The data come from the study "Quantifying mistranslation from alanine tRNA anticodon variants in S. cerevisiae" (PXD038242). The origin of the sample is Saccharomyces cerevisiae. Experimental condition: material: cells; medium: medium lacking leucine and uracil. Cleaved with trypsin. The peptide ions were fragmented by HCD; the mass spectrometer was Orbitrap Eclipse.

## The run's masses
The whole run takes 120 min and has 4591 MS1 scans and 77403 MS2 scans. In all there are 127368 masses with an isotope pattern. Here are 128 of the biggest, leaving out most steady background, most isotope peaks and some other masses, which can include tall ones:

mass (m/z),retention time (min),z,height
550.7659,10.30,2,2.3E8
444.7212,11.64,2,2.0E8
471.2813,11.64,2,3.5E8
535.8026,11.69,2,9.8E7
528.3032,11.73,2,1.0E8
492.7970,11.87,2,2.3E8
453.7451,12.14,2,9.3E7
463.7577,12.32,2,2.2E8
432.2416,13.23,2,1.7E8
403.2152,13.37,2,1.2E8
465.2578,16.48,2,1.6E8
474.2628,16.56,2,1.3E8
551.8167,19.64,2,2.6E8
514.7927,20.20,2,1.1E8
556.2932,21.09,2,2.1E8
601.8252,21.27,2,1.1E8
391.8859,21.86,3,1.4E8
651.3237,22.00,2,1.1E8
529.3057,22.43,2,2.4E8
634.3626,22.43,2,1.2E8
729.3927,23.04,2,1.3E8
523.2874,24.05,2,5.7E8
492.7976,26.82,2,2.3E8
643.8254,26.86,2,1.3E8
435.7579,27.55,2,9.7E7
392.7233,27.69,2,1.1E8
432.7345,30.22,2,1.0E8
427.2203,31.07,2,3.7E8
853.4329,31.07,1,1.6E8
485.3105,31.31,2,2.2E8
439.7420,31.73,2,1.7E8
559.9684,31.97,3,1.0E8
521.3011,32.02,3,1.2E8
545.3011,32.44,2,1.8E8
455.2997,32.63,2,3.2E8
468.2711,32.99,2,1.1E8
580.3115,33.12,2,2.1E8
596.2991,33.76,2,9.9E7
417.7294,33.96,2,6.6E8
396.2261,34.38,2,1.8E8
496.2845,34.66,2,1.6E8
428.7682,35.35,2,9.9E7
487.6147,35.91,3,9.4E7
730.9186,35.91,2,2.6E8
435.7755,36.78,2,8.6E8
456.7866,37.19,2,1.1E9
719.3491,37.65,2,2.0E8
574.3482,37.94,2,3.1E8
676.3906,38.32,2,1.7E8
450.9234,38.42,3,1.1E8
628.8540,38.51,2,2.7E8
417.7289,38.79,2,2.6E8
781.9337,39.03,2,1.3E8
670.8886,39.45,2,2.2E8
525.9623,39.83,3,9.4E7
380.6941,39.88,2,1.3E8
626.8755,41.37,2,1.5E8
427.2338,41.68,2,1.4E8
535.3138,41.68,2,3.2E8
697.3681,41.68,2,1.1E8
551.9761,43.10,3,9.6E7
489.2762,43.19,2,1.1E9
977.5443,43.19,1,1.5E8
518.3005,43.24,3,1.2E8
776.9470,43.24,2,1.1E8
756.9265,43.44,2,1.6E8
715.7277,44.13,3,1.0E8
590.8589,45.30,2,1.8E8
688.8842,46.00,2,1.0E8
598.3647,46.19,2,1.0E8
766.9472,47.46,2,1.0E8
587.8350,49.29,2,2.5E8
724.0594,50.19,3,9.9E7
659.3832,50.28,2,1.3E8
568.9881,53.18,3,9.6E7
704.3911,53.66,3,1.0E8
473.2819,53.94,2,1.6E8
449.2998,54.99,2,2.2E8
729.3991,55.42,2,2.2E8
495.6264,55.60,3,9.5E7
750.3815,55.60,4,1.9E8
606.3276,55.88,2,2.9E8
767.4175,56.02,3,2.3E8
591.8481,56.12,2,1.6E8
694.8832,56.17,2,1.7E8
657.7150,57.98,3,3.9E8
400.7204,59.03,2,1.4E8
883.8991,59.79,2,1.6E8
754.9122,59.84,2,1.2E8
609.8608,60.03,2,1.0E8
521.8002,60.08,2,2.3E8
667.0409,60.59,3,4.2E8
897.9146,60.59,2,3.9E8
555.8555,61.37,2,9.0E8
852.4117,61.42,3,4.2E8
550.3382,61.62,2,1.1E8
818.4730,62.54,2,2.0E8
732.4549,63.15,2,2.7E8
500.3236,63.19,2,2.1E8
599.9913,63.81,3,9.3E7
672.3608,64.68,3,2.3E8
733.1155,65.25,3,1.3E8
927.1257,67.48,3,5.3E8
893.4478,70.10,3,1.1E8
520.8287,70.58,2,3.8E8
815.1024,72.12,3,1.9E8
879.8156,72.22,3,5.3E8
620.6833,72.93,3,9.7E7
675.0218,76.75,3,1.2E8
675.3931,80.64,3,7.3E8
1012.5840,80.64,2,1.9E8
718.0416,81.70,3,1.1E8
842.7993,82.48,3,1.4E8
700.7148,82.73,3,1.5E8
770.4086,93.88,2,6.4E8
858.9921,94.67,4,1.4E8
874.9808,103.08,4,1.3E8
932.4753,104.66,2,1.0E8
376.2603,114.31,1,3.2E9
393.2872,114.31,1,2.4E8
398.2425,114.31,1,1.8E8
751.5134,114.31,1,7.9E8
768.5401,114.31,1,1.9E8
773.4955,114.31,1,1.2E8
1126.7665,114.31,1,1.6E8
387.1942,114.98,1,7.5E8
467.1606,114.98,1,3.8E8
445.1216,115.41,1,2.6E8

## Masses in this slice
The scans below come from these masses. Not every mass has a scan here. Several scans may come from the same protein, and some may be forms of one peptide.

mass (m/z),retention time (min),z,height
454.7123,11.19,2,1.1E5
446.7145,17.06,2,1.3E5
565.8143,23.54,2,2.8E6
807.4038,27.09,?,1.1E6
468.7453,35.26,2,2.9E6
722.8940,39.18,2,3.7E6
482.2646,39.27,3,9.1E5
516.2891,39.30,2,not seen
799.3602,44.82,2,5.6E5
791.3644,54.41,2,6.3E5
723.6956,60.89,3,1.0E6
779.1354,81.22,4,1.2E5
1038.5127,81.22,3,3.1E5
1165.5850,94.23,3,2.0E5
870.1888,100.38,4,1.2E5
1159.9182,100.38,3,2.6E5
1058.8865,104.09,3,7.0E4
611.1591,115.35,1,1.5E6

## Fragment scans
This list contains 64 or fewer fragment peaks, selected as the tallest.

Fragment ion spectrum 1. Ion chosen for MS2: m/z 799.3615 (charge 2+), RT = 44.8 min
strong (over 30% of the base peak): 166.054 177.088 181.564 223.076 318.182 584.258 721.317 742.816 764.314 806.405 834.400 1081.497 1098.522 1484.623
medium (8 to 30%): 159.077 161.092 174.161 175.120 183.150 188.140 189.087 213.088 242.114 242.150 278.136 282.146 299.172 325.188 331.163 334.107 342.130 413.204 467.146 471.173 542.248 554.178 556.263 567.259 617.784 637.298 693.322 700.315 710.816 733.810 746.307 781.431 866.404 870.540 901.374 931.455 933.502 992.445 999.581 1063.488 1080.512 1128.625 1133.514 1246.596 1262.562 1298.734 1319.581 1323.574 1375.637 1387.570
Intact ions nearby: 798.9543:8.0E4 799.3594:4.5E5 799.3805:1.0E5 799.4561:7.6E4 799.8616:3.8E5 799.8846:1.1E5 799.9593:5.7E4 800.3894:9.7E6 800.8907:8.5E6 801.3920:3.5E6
Ions assigned: y1 (166.054); y2 (223.076); y4 (467.146); y5 (554.178); y7 (764.314); y8 (901.374); y12 (1387.570); y13 (1484.623); y13^2+ (742.816); b5 (584.258); b7 (834.400); b8 (931.455); b11 (1246.596); b12 (1375.637); y2-64 (159.077); y3-18 (334.107); y7-64 (700.315); y7-18 (746.307); y12-64 (1323.574); y13-64^2+ (710.816); y13-18^2+ (733.810); a2 (183.150); a5 (556.263); a7 (806.405); int PDE (342.130); int PLSD (413.204); int PDEE (471.173); int PLSDE (542.248); int PDEELH (721.317)
Leading candidate: IPDEELHPLSDEGM(ox) (secure)
Source protein: Diacylglycerol pyrophosphate phosphatase 1 (DPP1, Q05521)

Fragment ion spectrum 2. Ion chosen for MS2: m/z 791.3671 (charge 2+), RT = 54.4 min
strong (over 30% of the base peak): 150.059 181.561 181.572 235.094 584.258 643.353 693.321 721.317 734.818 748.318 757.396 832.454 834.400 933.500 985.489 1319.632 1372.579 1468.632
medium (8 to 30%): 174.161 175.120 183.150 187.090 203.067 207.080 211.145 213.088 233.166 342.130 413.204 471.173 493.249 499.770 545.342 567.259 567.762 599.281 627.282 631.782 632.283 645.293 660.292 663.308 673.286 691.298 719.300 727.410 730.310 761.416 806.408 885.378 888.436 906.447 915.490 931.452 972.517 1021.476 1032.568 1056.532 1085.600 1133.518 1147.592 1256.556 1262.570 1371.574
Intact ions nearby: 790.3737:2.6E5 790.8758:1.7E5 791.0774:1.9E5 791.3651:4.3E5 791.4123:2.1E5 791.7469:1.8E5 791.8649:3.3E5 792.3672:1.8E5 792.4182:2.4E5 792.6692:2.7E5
Against scan 1, this peptide measures about 15.99 Da lighter. Shared peaks include that scan's b5, b7 and b8. Shifted by that mass: scan 1's y2 to 207.080, y7 to 748.318, y8 to 885.378, y12 to 1371.574, y13 to 1468.632.
Ions assigned: y1 (150.059); y2 (207.080); y7 (748.318); y8 (885.378); y11 (1256.556); y12 (1371.574); y13 (1468.632); y13^2+ (734.818); b2 (211.145); b5 (584.258); b7 (834.400); b8 (931.452); y7-18 (730.310); a2 (183.150); a7 (806.408); int PDE (342.130); int PLSD (413.204); int PDEE (471.173); int PDEELH (721.317); y12 isotope (1372.579)
Leading candidate: IPDEELHPLSDEGM (probable)
Source protein: Diacylglycerol pyrophosphate phosphatase 1 (DPP1, Q05521)

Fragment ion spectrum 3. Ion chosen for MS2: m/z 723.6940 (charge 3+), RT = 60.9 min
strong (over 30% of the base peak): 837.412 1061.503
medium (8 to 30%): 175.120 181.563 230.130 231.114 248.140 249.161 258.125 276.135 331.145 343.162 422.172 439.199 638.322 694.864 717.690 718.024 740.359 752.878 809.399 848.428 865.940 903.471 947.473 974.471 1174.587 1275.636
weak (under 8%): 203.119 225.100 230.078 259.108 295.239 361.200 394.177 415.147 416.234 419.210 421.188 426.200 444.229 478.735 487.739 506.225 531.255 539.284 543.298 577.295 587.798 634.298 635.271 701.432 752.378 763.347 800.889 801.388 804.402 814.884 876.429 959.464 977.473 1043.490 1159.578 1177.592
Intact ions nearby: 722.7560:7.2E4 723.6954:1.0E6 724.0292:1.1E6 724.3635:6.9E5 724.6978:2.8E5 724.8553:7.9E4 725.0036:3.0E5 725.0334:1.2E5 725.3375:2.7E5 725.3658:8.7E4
Ions assigned: y1 (175.120); y5 (577.295); y6 (740.359); y7 (837.412); y7^2+ (419.210); y8 (974.471); y8^2+ (487.739); y9 (1061.503); y9^2+ (531.255); y10 (1174.587); y10^2+ (587.798); y11 (1275.636); y11^2+ (638.322); y12^2+ (694.864); y13^2+ (752.378); y14^2+ (809.399); y15^2+ (865.940); y16^2+ (947.473); b2 (276.135); b3 (439.199); y8-18^2+ (478.735); y9-18 (1043.490); y14-17^2+ (800.889); b2-18 (258.125); b2-17 (259.108); b3-18 (421.188); b3-17 (422.172); b6-18 (763.347); b7-18 (876.429); b8-18 (977.473); b10-18 (1177.592); a2 (248.140); precursor-18^3+ (717.690); precursor-17^3+ (718.024); int SH (225.100); int ND (230.078); int IND (343.162); int YIND (506.225); y13^2+ isotope (752.878); y14-17^2+ isotope (801.388)
Leading candidate: QFYINDLTISHPYATTER (secure)
Source protein: Diacylglycerol pyrophosphate phosphatase 1 (DPP1, Q05521)

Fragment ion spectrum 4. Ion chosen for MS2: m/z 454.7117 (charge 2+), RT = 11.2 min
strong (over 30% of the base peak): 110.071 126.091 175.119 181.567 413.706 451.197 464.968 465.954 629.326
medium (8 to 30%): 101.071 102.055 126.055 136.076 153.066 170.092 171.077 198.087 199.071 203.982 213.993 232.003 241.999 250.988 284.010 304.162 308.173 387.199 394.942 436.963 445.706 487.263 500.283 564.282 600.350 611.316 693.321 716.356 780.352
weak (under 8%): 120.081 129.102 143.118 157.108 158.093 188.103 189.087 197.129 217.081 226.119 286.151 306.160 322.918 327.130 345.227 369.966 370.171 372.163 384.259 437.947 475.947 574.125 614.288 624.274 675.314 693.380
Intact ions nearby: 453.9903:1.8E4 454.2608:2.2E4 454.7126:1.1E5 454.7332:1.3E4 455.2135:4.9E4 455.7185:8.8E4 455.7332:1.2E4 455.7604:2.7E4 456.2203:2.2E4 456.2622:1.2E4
Ions assigned: y1 (175.119); y2 (304.162); y3 (451.197); y4 (564.282); y5 (693.321); y6 (780.352); y1-18 (157.108); y1-17 (158.093); y2-18 (286.151); y3-64 (387.199); y4-64 (500.283); y5-64 (629.326); y5-18 (675.314); y6-64 (716.356); b2-18 (198.087); b2-17 (199.071); b3-18 (327.130); a1 (101.071); a2 (188.103); precursor-18^2+ (445.706); imm. E (102.055)
Leading candidate: QSELM(ox)ER (secure)
Source protein: Nucleoporin NUP82 (NUP82, P40368)

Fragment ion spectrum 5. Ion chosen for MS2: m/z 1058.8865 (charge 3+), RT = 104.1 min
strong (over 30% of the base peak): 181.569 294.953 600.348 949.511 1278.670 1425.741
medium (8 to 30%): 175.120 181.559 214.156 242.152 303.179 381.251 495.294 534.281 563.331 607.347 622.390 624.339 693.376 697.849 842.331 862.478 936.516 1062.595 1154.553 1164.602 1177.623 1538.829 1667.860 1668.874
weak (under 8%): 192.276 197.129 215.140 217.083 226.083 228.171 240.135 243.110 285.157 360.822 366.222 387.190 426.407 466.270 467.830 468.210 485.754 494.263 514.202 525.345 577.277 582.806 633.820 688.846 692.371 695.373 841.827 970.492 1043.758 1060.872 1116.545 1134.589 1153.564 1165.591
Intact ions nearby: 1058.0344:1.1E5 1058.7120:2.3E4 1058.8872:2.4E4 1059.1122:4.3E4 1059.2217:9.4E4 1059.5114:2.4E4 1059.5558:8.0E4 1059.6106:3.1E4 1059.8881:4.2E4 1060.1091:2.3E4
Ions assigned: y1 (175.120); y2 (303.179); y4 (563.331); y5 (692.371); y6 (862.478); y7 (949.511); y8 (1062.595); y9 (1177.623); y10 (1278.670); y11 (1425.741); y12 (1538.829); y13 (1667.860); b2 (242.152); b5 (622.390); b8 (936.516); b11^2+ (633.820); b12^2+ (697.849); b10-18 (1134.589); b12-18^2+ (688.846); a2 (214.156); int PLK(ac) (381.251); int SK(ac)E (387.190); int PLK(ac)N (495.294); int PLK(ac)NE (624.339); int PLK(ac)NEA (695.373); y13 isotope (1668.874)
Leading candidate: QIPLK(ac)NEASENQLEIFTDISK(ac)EFLQR (probable)
Source protein: Nucleoporin NUP82 (NUP82, P40368)

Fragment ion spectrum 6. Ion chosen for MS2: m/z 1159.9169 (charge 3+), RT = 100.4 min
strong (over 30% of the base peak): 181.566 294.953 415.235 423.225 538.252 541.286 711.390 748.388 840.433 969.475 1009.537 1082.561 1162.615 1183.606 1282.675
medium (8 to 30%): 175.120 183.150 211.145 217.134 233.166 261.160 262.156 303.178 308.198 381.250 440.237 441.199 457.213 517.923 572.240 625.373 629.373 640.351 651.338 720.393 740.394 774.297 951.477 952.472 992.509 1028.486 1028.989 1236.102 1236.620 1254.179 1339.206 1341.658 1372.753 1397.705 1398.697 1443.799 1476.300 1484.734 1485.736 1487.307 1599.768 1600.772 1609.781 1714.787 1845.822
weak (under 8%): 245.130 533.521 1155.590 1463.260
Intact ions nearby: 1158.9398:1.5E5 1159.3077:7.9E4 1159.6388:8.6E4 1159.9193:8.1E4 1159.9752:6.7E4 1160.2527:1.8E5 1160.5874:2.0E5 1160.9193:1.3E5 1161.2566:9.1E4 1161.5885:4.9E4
Ions assigned: y1 (175.120); y2 (303.178); y3 (440.237); y4 (541.286); y5 (640.351); y6 (711.390); y7 (840.433); y8 (969.475); y9 (1082.561); y10 (1183.606); y11 (1282.675); y12 (1397.705); y13 (1484.734); y14 (1599.768); y15 (1714.787); y16 (1845.822); y18^2+ (1028.486); b2 (261.160); y28-17^2+ (1600.772); a2 (233.166); int PPI (308.198); int K(ac)PL (381.250); int PFK(ac) (415.235); int PPID (423.225); int PIDD (441.199); int PLMD (457.213); int PPIDD (538.252); int PLMDD (572.240); int PLPFK(ac) (625.373); int PIDDPL (651.338); y18^2+ isotope (1028.989); y12 isotope (1398.697); y13 isotope (1485.736)
Leading candidate: IFPPIDDPLPFK(ac)PLMDDSDVTLEEAVTHQR (secure)
Source protein: Diacylglycerol pyrophosphate phosphatase 1 (DPP1, Q05521)

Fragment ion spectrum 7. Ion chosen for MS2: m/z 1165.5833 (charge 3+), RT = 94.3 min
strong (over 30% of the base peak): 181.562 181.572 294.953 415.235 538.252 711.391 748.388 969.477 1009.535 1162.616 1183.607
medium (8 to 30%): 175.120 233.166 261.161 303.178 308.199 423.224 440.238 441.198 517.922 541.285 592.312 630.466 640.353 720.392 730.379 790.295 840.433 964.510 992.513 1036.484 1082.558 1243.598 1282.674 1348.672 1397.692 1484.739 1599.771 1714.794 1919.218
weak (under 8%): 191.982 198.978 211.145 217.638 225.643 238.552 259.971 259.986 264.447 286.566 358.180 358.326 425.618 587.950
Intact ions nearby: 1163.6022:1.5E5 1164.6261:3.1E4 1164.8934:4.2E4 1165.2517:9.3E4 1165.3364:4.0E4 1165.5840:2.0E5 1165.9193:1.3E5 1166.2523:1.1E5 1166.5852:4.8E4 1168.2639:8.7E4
Ions assigned: y1 (175.120); y2 (303.178); y3 (440.238); y4 (541.285); y5 (640.353); y6 (711.391); y7 (840.433); y8 (969.477); y9 (1082.558); y10 (1183.607); y10^2+ (592.312); y11 (1282.674); y12 (1397.692); y13 (1484.739); y14 (1599.771); y15 (1714.794); y18^2+ (1036.484); y21^2+ (1243.598); y23^2+ (1348.672); b2 (261.161); a2 (233.166); int PPI (308.199); int PLM(ox) (358.180); int PFK(ac) (415.235); int PPID (423.224); int PIDD (441.198); int PPIDD (538.252)
Leading candidate: IFPPIDDPLPFK(ac)PLM(ox)DDSDVTLEEAVTHQR picked at isotope +1 (secure)
Source protein: Diacylglycerol pyrophosphate phosphatase 1 (DPP1, Q05521)

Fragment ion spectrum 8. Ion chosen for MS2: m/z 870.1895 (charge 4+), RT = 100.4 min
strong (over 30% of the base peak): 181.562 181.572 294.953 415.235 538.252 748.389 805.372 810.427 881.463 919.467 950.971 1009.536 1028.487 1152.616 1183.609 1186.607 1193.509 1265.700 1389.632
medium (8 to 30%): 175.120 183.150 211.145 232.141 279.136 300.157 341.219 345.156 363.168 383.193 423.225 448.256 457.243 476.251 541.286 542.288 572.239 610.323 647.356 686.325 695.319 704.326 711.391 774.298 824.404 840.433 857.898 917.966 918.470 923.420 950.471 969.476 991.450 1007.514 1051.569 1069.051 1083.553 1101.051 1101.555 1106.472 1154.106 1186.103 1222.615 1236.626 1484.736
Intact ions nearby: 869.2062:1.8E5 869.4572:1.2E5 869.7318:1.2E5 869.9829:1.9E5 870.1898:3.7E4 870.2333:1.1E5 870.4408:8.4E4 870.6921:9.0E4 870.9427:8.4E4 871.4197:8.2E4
Same neutral mass as scan 6, at another charge and at about the same time. Shared peaks include scan 6's y1, y4, y6, y7, y8, y10, y13 and y18^2+.
Ions assigned: y1 (175.120); y4 (541.286); y6 (711.391); y7 (840.433); y8 (969.476); y10 (1183.609); y13 (1484.736); y15^2+ (857.898); y16^2+ (923.420); y18^2+ (1028.487)
Leading candidate: IFPPIDDPLPFK(ac)PLMDDSDVTLEEAVTHQR (probable); or (ac)-IFPPIDDPLPFKPLMDDSDVTLEEAVTHQR (outside chance)
Source protein: Diacylglycerol pyrophosphate phosphatase 1 (DPP1, Q05521)

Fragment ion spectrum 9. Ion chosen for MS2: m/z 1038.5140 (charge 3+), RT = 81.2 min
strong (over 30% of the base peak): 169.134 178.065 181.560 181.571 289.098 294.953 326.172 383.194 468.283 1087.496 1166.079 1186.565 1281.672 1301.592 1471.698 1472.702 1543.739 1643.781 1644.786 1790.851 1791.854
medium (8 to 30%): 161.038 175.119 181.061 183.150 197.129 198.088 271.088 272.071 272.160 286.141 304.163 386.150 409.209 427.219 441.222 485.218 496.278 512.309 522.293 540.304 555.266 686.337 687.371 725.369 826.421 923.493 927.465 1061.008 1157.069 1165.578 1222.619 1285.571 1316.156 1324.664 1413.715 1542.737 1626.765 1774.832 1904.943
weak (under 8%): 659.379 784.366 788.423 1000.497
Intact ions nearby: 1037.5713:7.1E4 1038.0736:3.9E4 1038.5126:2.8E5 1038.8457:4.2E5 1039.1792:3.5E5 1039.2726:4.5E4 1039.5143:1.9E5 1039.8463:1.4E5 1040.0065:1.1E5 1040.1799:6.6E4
Ions assigned: y1 (175.119); y2 (304.163); y3 (441.222); y4 (555.266); y5 (725.369); y6 (826.421); y7 (927.465); y8 (1087.496); y9 (1186.565); y10 (1301.592); y11 (1471.698); y12 (1542.737); y13 (1643.781); y14 (1790.851); y19^2+ (1165.578); b2 (289.098); b3 (386.150); b4 (485.218); b7 (784.366); y13-17 (1626.765); y19-17^2+ (1157.069); b2-18 (271.088); b2-17 (272.071); int VEG (286.141); int PVE (326.172); int PVEG (383.194); int PLDT (427.219); int PVEGL (496.278); int PLDTL (540.304); int PLDTLF (687.371); y11 isotope (1472.702); y13 isotope (1644.786)
Leading candidate: C(cam)QPVEGLPLDTLFTAK(ac)DVC(cam)TTK(ac)NHER (probable)
Source protein: Diacylglycerol pyrophosphate phosphatase 1 (DPP1, Q05521)

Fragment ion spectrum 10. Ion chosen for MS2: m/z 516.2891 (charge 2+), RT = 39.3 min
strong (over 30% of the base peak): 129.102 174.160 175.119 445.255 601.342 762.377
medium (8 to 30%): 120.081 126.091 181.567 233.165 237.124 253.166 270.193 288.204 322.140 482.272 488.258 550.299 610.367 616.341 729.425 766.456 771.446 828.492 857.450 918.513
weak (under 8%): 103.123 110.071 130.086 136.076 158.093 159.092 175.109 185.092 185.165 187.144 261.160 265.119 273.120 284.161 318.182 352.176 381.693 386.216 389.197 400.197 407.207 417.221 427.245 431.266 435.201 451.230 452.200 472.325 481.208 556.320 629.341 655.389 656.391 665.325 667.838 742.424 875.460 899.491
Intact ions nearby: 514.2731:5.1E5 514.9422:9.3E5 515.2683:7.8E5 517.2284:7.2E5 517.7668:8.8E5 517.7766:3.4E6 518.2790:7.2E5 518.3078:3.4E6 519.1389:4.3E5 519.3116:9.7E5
Ions assigned: y1 (175.119); y4 (550.299); y5 (665.325); y6 (762.377); y6^2+ (381.693); b2 (270.193); b4 (482.272); b5 (629.341); b6 (742.424); b7 (857.450); y1-17 (158.093); y2-17 (273.120); y7-17^2+ (451.230); b2-17 (253.166); a5 (601.342); imm. F (120.081)
Leading candidate: LRPDFLDR (secure)
Source protein: Diacylglycerol pyrophosphate phosphatase 1 (DPP1, Q05521)

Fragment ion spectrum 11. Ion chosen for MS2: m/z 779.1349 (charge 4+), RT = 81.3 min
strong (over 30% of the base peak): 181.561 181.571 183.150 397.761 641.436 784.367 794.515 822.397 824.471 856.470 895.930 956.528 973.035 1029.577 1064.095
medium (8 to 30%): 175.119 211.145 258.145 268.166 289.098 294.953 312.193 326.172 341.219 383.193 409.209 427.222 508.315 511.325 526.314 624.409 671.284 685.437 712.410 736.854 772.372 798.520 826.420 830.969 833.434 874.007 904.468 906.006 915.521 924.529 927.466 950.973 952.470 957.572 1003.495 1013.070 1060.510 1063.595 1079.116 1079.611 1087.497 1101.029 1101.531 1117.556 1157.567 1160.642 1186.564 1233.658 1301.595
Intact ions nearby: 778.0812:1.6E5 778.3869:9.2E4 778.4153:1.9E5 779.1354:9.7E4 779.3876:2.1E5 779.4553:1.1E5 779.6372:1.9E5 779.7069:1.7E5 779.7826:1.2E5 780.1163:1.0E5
The same neutral mass as scan 9, at another charge and at about the same time. Recurring here: that scan's b2, b7, y1, y6, y7, y8, y9 and y10.
Ions assigned: y1 (175.119); y6 (826.420); y7 (927.466); y8 (1087.497); y9 (1186.564); y10 (1301.595); y13^2+ (822.397); y14^2+ (895.930); y15^2+ (952.470); y17^2+ (1060.510); b2 (289.098); b6 (671.284); b7 (784.367)
Leading candidate: C(cam)QPVEGLPLDTLFTAK(ac)DVC(cam)TTK(ac)NHER (probable)
Source protein: Diacylglycerol pyrophosphate phosphatase 1 (DPP1, Q05521)

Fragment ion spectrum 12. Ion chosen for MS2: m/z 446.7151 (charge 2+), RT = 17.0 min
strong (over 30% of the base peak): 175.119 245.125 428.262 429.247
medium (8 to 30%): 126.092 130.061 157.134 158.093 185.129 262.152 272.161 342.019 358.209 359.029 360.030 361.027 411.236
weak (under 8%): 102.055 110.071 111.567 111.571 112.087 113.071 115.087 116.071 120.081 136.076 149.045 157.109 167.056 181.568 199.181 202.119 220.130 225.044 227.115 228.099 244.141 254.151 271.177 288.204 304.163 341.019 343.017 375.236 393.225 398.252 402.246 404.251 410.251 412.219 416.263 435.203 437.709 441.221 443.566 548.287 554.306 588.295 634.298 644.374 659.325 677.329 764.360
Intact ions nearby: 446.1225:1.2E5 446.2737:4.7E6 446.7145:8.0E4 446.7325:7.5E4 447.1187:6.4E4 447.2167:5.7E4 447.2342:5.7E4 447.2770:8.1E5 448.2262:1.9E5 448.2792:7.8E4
Against scan 4, the neutral mass is about 15.99 Da lighter. Shared peaks include that scan's y1 and y2. Shifted by that mass: that scan's y3 to 435.203, y4 to 548.287, y5 to 677.329, y6 to 764.360.
Ions assigned: y1 (175.119); y2 (304.163); y3 (435.203); y4 (548.287); y5 (677.329); y6 (764.360); y1-18 (157.109); y1-17 (158.093); y5-18 (659.325); precursor-18^2+ (437.709); imm. E (102.055); imm. R-17 (112.087)
Leading candidate: QSELMER (secure)
Source protein: Nucleoporin NUP82 (NUP82, P40368)

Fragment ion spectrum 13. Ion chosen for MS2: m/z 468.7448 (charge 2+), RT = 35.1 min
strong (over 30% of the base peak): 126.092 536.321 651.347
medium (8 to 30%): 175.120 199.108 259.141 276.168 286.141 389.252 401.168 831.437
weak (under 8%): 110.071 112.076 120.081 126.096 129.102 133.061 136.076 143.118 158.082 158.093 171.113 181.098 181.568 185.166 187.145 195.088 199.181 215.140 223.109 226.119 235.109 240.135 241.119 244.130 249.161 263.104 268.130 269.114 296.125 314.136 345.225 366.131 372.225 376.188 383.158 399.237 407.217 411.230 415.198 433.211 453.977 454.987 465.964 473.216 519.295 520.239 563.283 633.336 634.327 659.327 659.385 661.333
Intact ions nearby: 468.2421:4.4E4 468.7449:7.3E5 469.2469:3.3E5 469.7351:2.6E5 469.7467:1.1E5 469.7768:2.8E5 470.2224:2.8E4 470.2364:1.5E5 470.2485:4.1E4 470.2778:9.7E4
Ions assigned: y1 (175.120); y2 (276.168); y3 (389.252); y4 (536.321); y5 (651.347); y6^2+ (411.230); b2 (286.141); b3 (401.168); y1-17 (158.093); y2-17 (259.141); y3-17 (372.225); y4-17 (519.295); y5-18 (633.336); y5-17 (634.327); b2-18 (268.130); b2-17 (269.114); b3-18 (383.158); int IT-28 (187.145); int IT (215.140); int DF-28 (235.109); int DF (263.104); int DFI (376.188); int K(ac)DF (433.211); imm. F (120.081); imm. K(ac)-17 (126.092); imm. K(ac) (143.118)
Leading candidate: DK(ac)DFITR (secure)
Source protein: Deadenylation-dependent mRNA-decapping factor PAT1 (PAT1, P25644)

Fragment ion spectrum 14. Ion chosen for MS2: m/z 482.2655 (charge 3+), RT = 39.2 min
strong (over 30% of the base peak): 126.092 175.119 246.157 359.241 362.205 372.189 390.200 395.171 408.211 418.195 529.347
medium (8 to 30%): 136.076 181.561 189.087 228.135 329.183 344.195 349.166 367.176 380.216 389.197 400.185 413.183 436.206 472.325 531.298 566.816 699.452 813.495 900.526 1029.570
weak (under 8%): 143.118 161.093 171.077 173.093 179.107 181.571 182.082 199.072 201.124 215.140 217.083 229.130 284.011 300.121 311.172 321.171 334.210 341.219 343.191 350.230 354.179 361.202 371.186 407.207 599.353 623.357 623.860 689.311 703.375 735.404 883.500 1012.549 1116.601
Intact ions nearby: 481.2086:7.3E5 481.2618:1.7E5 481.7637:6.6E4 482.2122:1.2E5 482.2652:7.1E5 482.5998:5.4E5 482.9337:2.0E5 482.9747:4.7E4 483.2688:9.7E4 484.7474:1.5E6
Ions assigned: y1 (175.119); y2 (246.157); y3 (359.241); y4 (472.325); y5 (529.347); y6 (699.452); y6^2+ (350.230); y7 (813.495); y8 (900.526); y9 (1029.570); y10 (1116.601); b3 (228.135); b4 (329.183); y2-17 (229.130); y8-17 (883.500); y9-17 (1012.549); b4-18 (311.172); int K(ac)GL (341.219); int SNK(ac)-18 (354.179); int SNK(ac) (372.189); imm. K(ac)-17 (126.092); imm. K(ac) (143.118)
Leading candidate: GGITSESNK(ac)GLIAR (secure)
Source protein: Deadenylation-dependent mRNA-decapping factor PAT1 (PAT1, P25644)

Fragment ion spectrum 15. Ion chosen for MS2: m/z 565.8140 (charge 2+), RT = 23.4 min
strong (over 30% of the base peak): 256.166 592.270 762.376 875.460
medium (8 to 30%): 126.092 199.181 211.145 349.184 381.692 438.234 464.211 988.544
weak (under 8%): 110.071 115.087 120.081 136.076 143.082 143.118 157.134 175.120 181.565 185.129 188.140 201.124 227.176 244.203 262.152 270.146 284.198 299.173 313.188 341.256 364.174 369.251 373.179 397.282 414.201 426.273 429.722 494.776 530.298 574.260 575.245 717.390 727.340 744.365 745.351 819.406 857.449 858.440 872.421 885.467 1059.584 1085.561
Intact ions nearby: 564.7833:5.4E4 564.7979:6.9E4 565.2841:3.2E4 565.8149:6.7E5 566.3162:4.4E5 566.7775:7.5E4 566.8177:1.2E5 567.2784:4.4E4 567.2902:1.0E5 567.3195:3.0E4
Ions assigned: y1 (175.120); y2 (262.152); y3 (349.184); y4 (464.211); y5 (592.270); y6 (762.376); y6^2+ (381.692); y7 (875.460); y7^2+ (438.234); y8 (988.544); y8^2+ (494.776); y9 (1059.584); y9^2+ (530.298); b2 (143.082); b3 (256.166); b4 (369.251); y5-18 (574.260); y5-17 (575.245); y6-18 (744.365); y6-17 (745.351); y6-17^2+ (373.179); y7-18 (857.449); y7-17 (858.440); y7-17^2+ (429.722); a2 (115.087); a4 (341.256); int AL-28 (157.134); int AL (185.129); int LI-28 (199.181); int LI (227.176); int IK(ac) (284.198); int K(ac)Q (299.173); int LIK(ac) (397.282); int K(ac)QD (414.201); imm. K(ac)-17 (126.092); imm. K(ac) (143.118)
Leading candidate: AALIK(ac)QDSSR (secure)
Source protein: Deadenylation-dependent mRNA-decapping factor PAT1 (PAT1, P25644)

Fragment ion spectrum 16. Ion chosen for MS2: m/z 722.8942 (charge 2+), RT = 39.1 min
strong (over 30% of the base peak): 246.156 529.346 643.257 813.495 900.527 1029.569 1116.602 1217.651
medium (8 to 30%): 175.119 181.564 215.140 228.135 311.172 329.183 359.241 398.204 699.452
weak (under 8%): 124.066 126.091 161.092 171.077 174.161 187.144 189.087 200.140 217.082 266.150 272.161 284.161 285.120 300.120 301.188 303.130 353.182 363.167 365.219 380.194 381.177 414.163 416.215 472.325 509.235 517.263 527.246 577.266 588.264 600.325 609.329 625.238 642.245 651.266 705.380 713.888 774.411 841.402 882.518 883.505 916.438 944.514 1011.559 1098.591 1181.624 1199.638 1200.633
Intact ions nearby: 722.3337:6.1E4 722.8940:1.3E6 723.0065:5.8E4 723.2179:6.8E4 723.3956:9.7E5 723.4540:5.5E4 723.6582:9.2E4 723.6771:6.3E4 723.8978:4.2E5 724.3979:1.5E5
Same neutral mass as scan 14, at another charge and at about the same time. Recurring here: scan 14's y3, y4, y5, y6, y7, y8, y9 and y10.
Ions assigned: y1 (175.119); y2 (246.156); y3 (359.241); y4 (472.325); y5 (529.346); y6 (699.452); y7 (813.495); y8 (900.527); y9 (1029.569); y10 (1116.602); y11 (1217.651); y11^2+ (609.329); b3 (228.135); b4 (329.183); b5 (416.215); b9 (916.438); b12 (1199.638); y8-18 (882.518); y8-17 (883.505); y9-18 (1011.559); y10-18 (1098.591); y11-17 (1200.633); b4-18 (311.172); b5-18 (398.204); b6-18 (527.246); b12-18 (1181.624); a3 (200.140); a4 (301.188); precursor-18^2+ (713.888); int TS-28 (161.092); int TS-18 (171.077); int IT-28 (187.144); int TS (189.087); int IT (215.140); int SE (217.082); int GIT (272.161); imm. K(ac)-17 (126.091)
Leading candidate: GGITSESNK(ac)GLIAR (secure)
Source protein: Deadenylation-dependent mRNA-decapping factor PAT1 (PAT1, P25644)

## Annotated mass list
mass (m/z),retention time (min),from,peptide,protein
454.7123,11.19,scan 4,QSELM(ox)ER,NUP82
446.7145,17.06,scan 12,QSELMER,NUP82
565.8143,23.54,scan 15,AALIK(ac)QDSSR,PAT1
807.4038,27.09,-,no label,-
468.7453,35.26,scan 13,DK(ac)DFITR,PAT1
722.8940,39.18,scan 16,GGITSESNK(ac)GLIAR,PAT1
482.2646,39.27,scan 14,GGITSESNK(ac)GLIAR,PAT1
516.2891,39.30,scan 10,LRPDFLDR,DPP1
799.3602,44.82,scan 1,IPDEELHPLSDEGM(ox),DPP1
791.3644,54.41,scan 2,IPDEELHPLSDEGM,DPP1
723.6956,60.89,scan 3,QFYINDLTISHPYATTER,DPP1
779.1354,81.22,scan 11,C(cam)QPVEGLPLDTLFTAK(ac)DVC(cam)TTK(ac)NHER,DPP1
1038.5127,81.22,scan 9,C(cam)QPVEGLPLDTLFTAK(ac)DVC(cam)TTK(ac)NHER,DPP1
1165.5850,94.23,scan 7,IFPPIDDPLPFK(ac)PLM(ox)DDSDVTLEEAVTHQR picked at isotope +1,DPP1
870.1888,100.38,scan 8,IFPPIDDPLPFK(ac)PLMDDSDVTLEEAVTHQR (site uncertain),DPP1
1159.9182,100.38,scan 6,IFPPIDDPLPFK(ac)PLMDDSDVTLEEAVTHQR,DPP1
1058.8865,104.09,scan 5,QIPLK(ac)NEASENQLEIFTDISK(ac)EFLQR,NUP82
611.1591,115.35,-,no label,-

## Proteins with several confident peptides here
- Scans 1, 2, 3, 6, 7, 8, 9, 10 and 11: 5 peptides of Diacylglycerol pyrophosphate phosphatase 1 (DPP1, Q05521). These scans cover residues 44-61, 124-157 and 246-289 of its 289 residues.
- Scans 4, 5 and 12: 2 peptides of Nucleoporin NUP82 (NUP82, P40368). These scans cover residues 513-538 and 595-601 of its 713 residues.
- Scans 13, 14, 15 and 16: 3 peptides of Deadenylation-dependent mRNA-decapping factor PAT1 (PAT1, P25644). These scans cover residues 283-289, 316-329 and 641-650 of its 796 residues.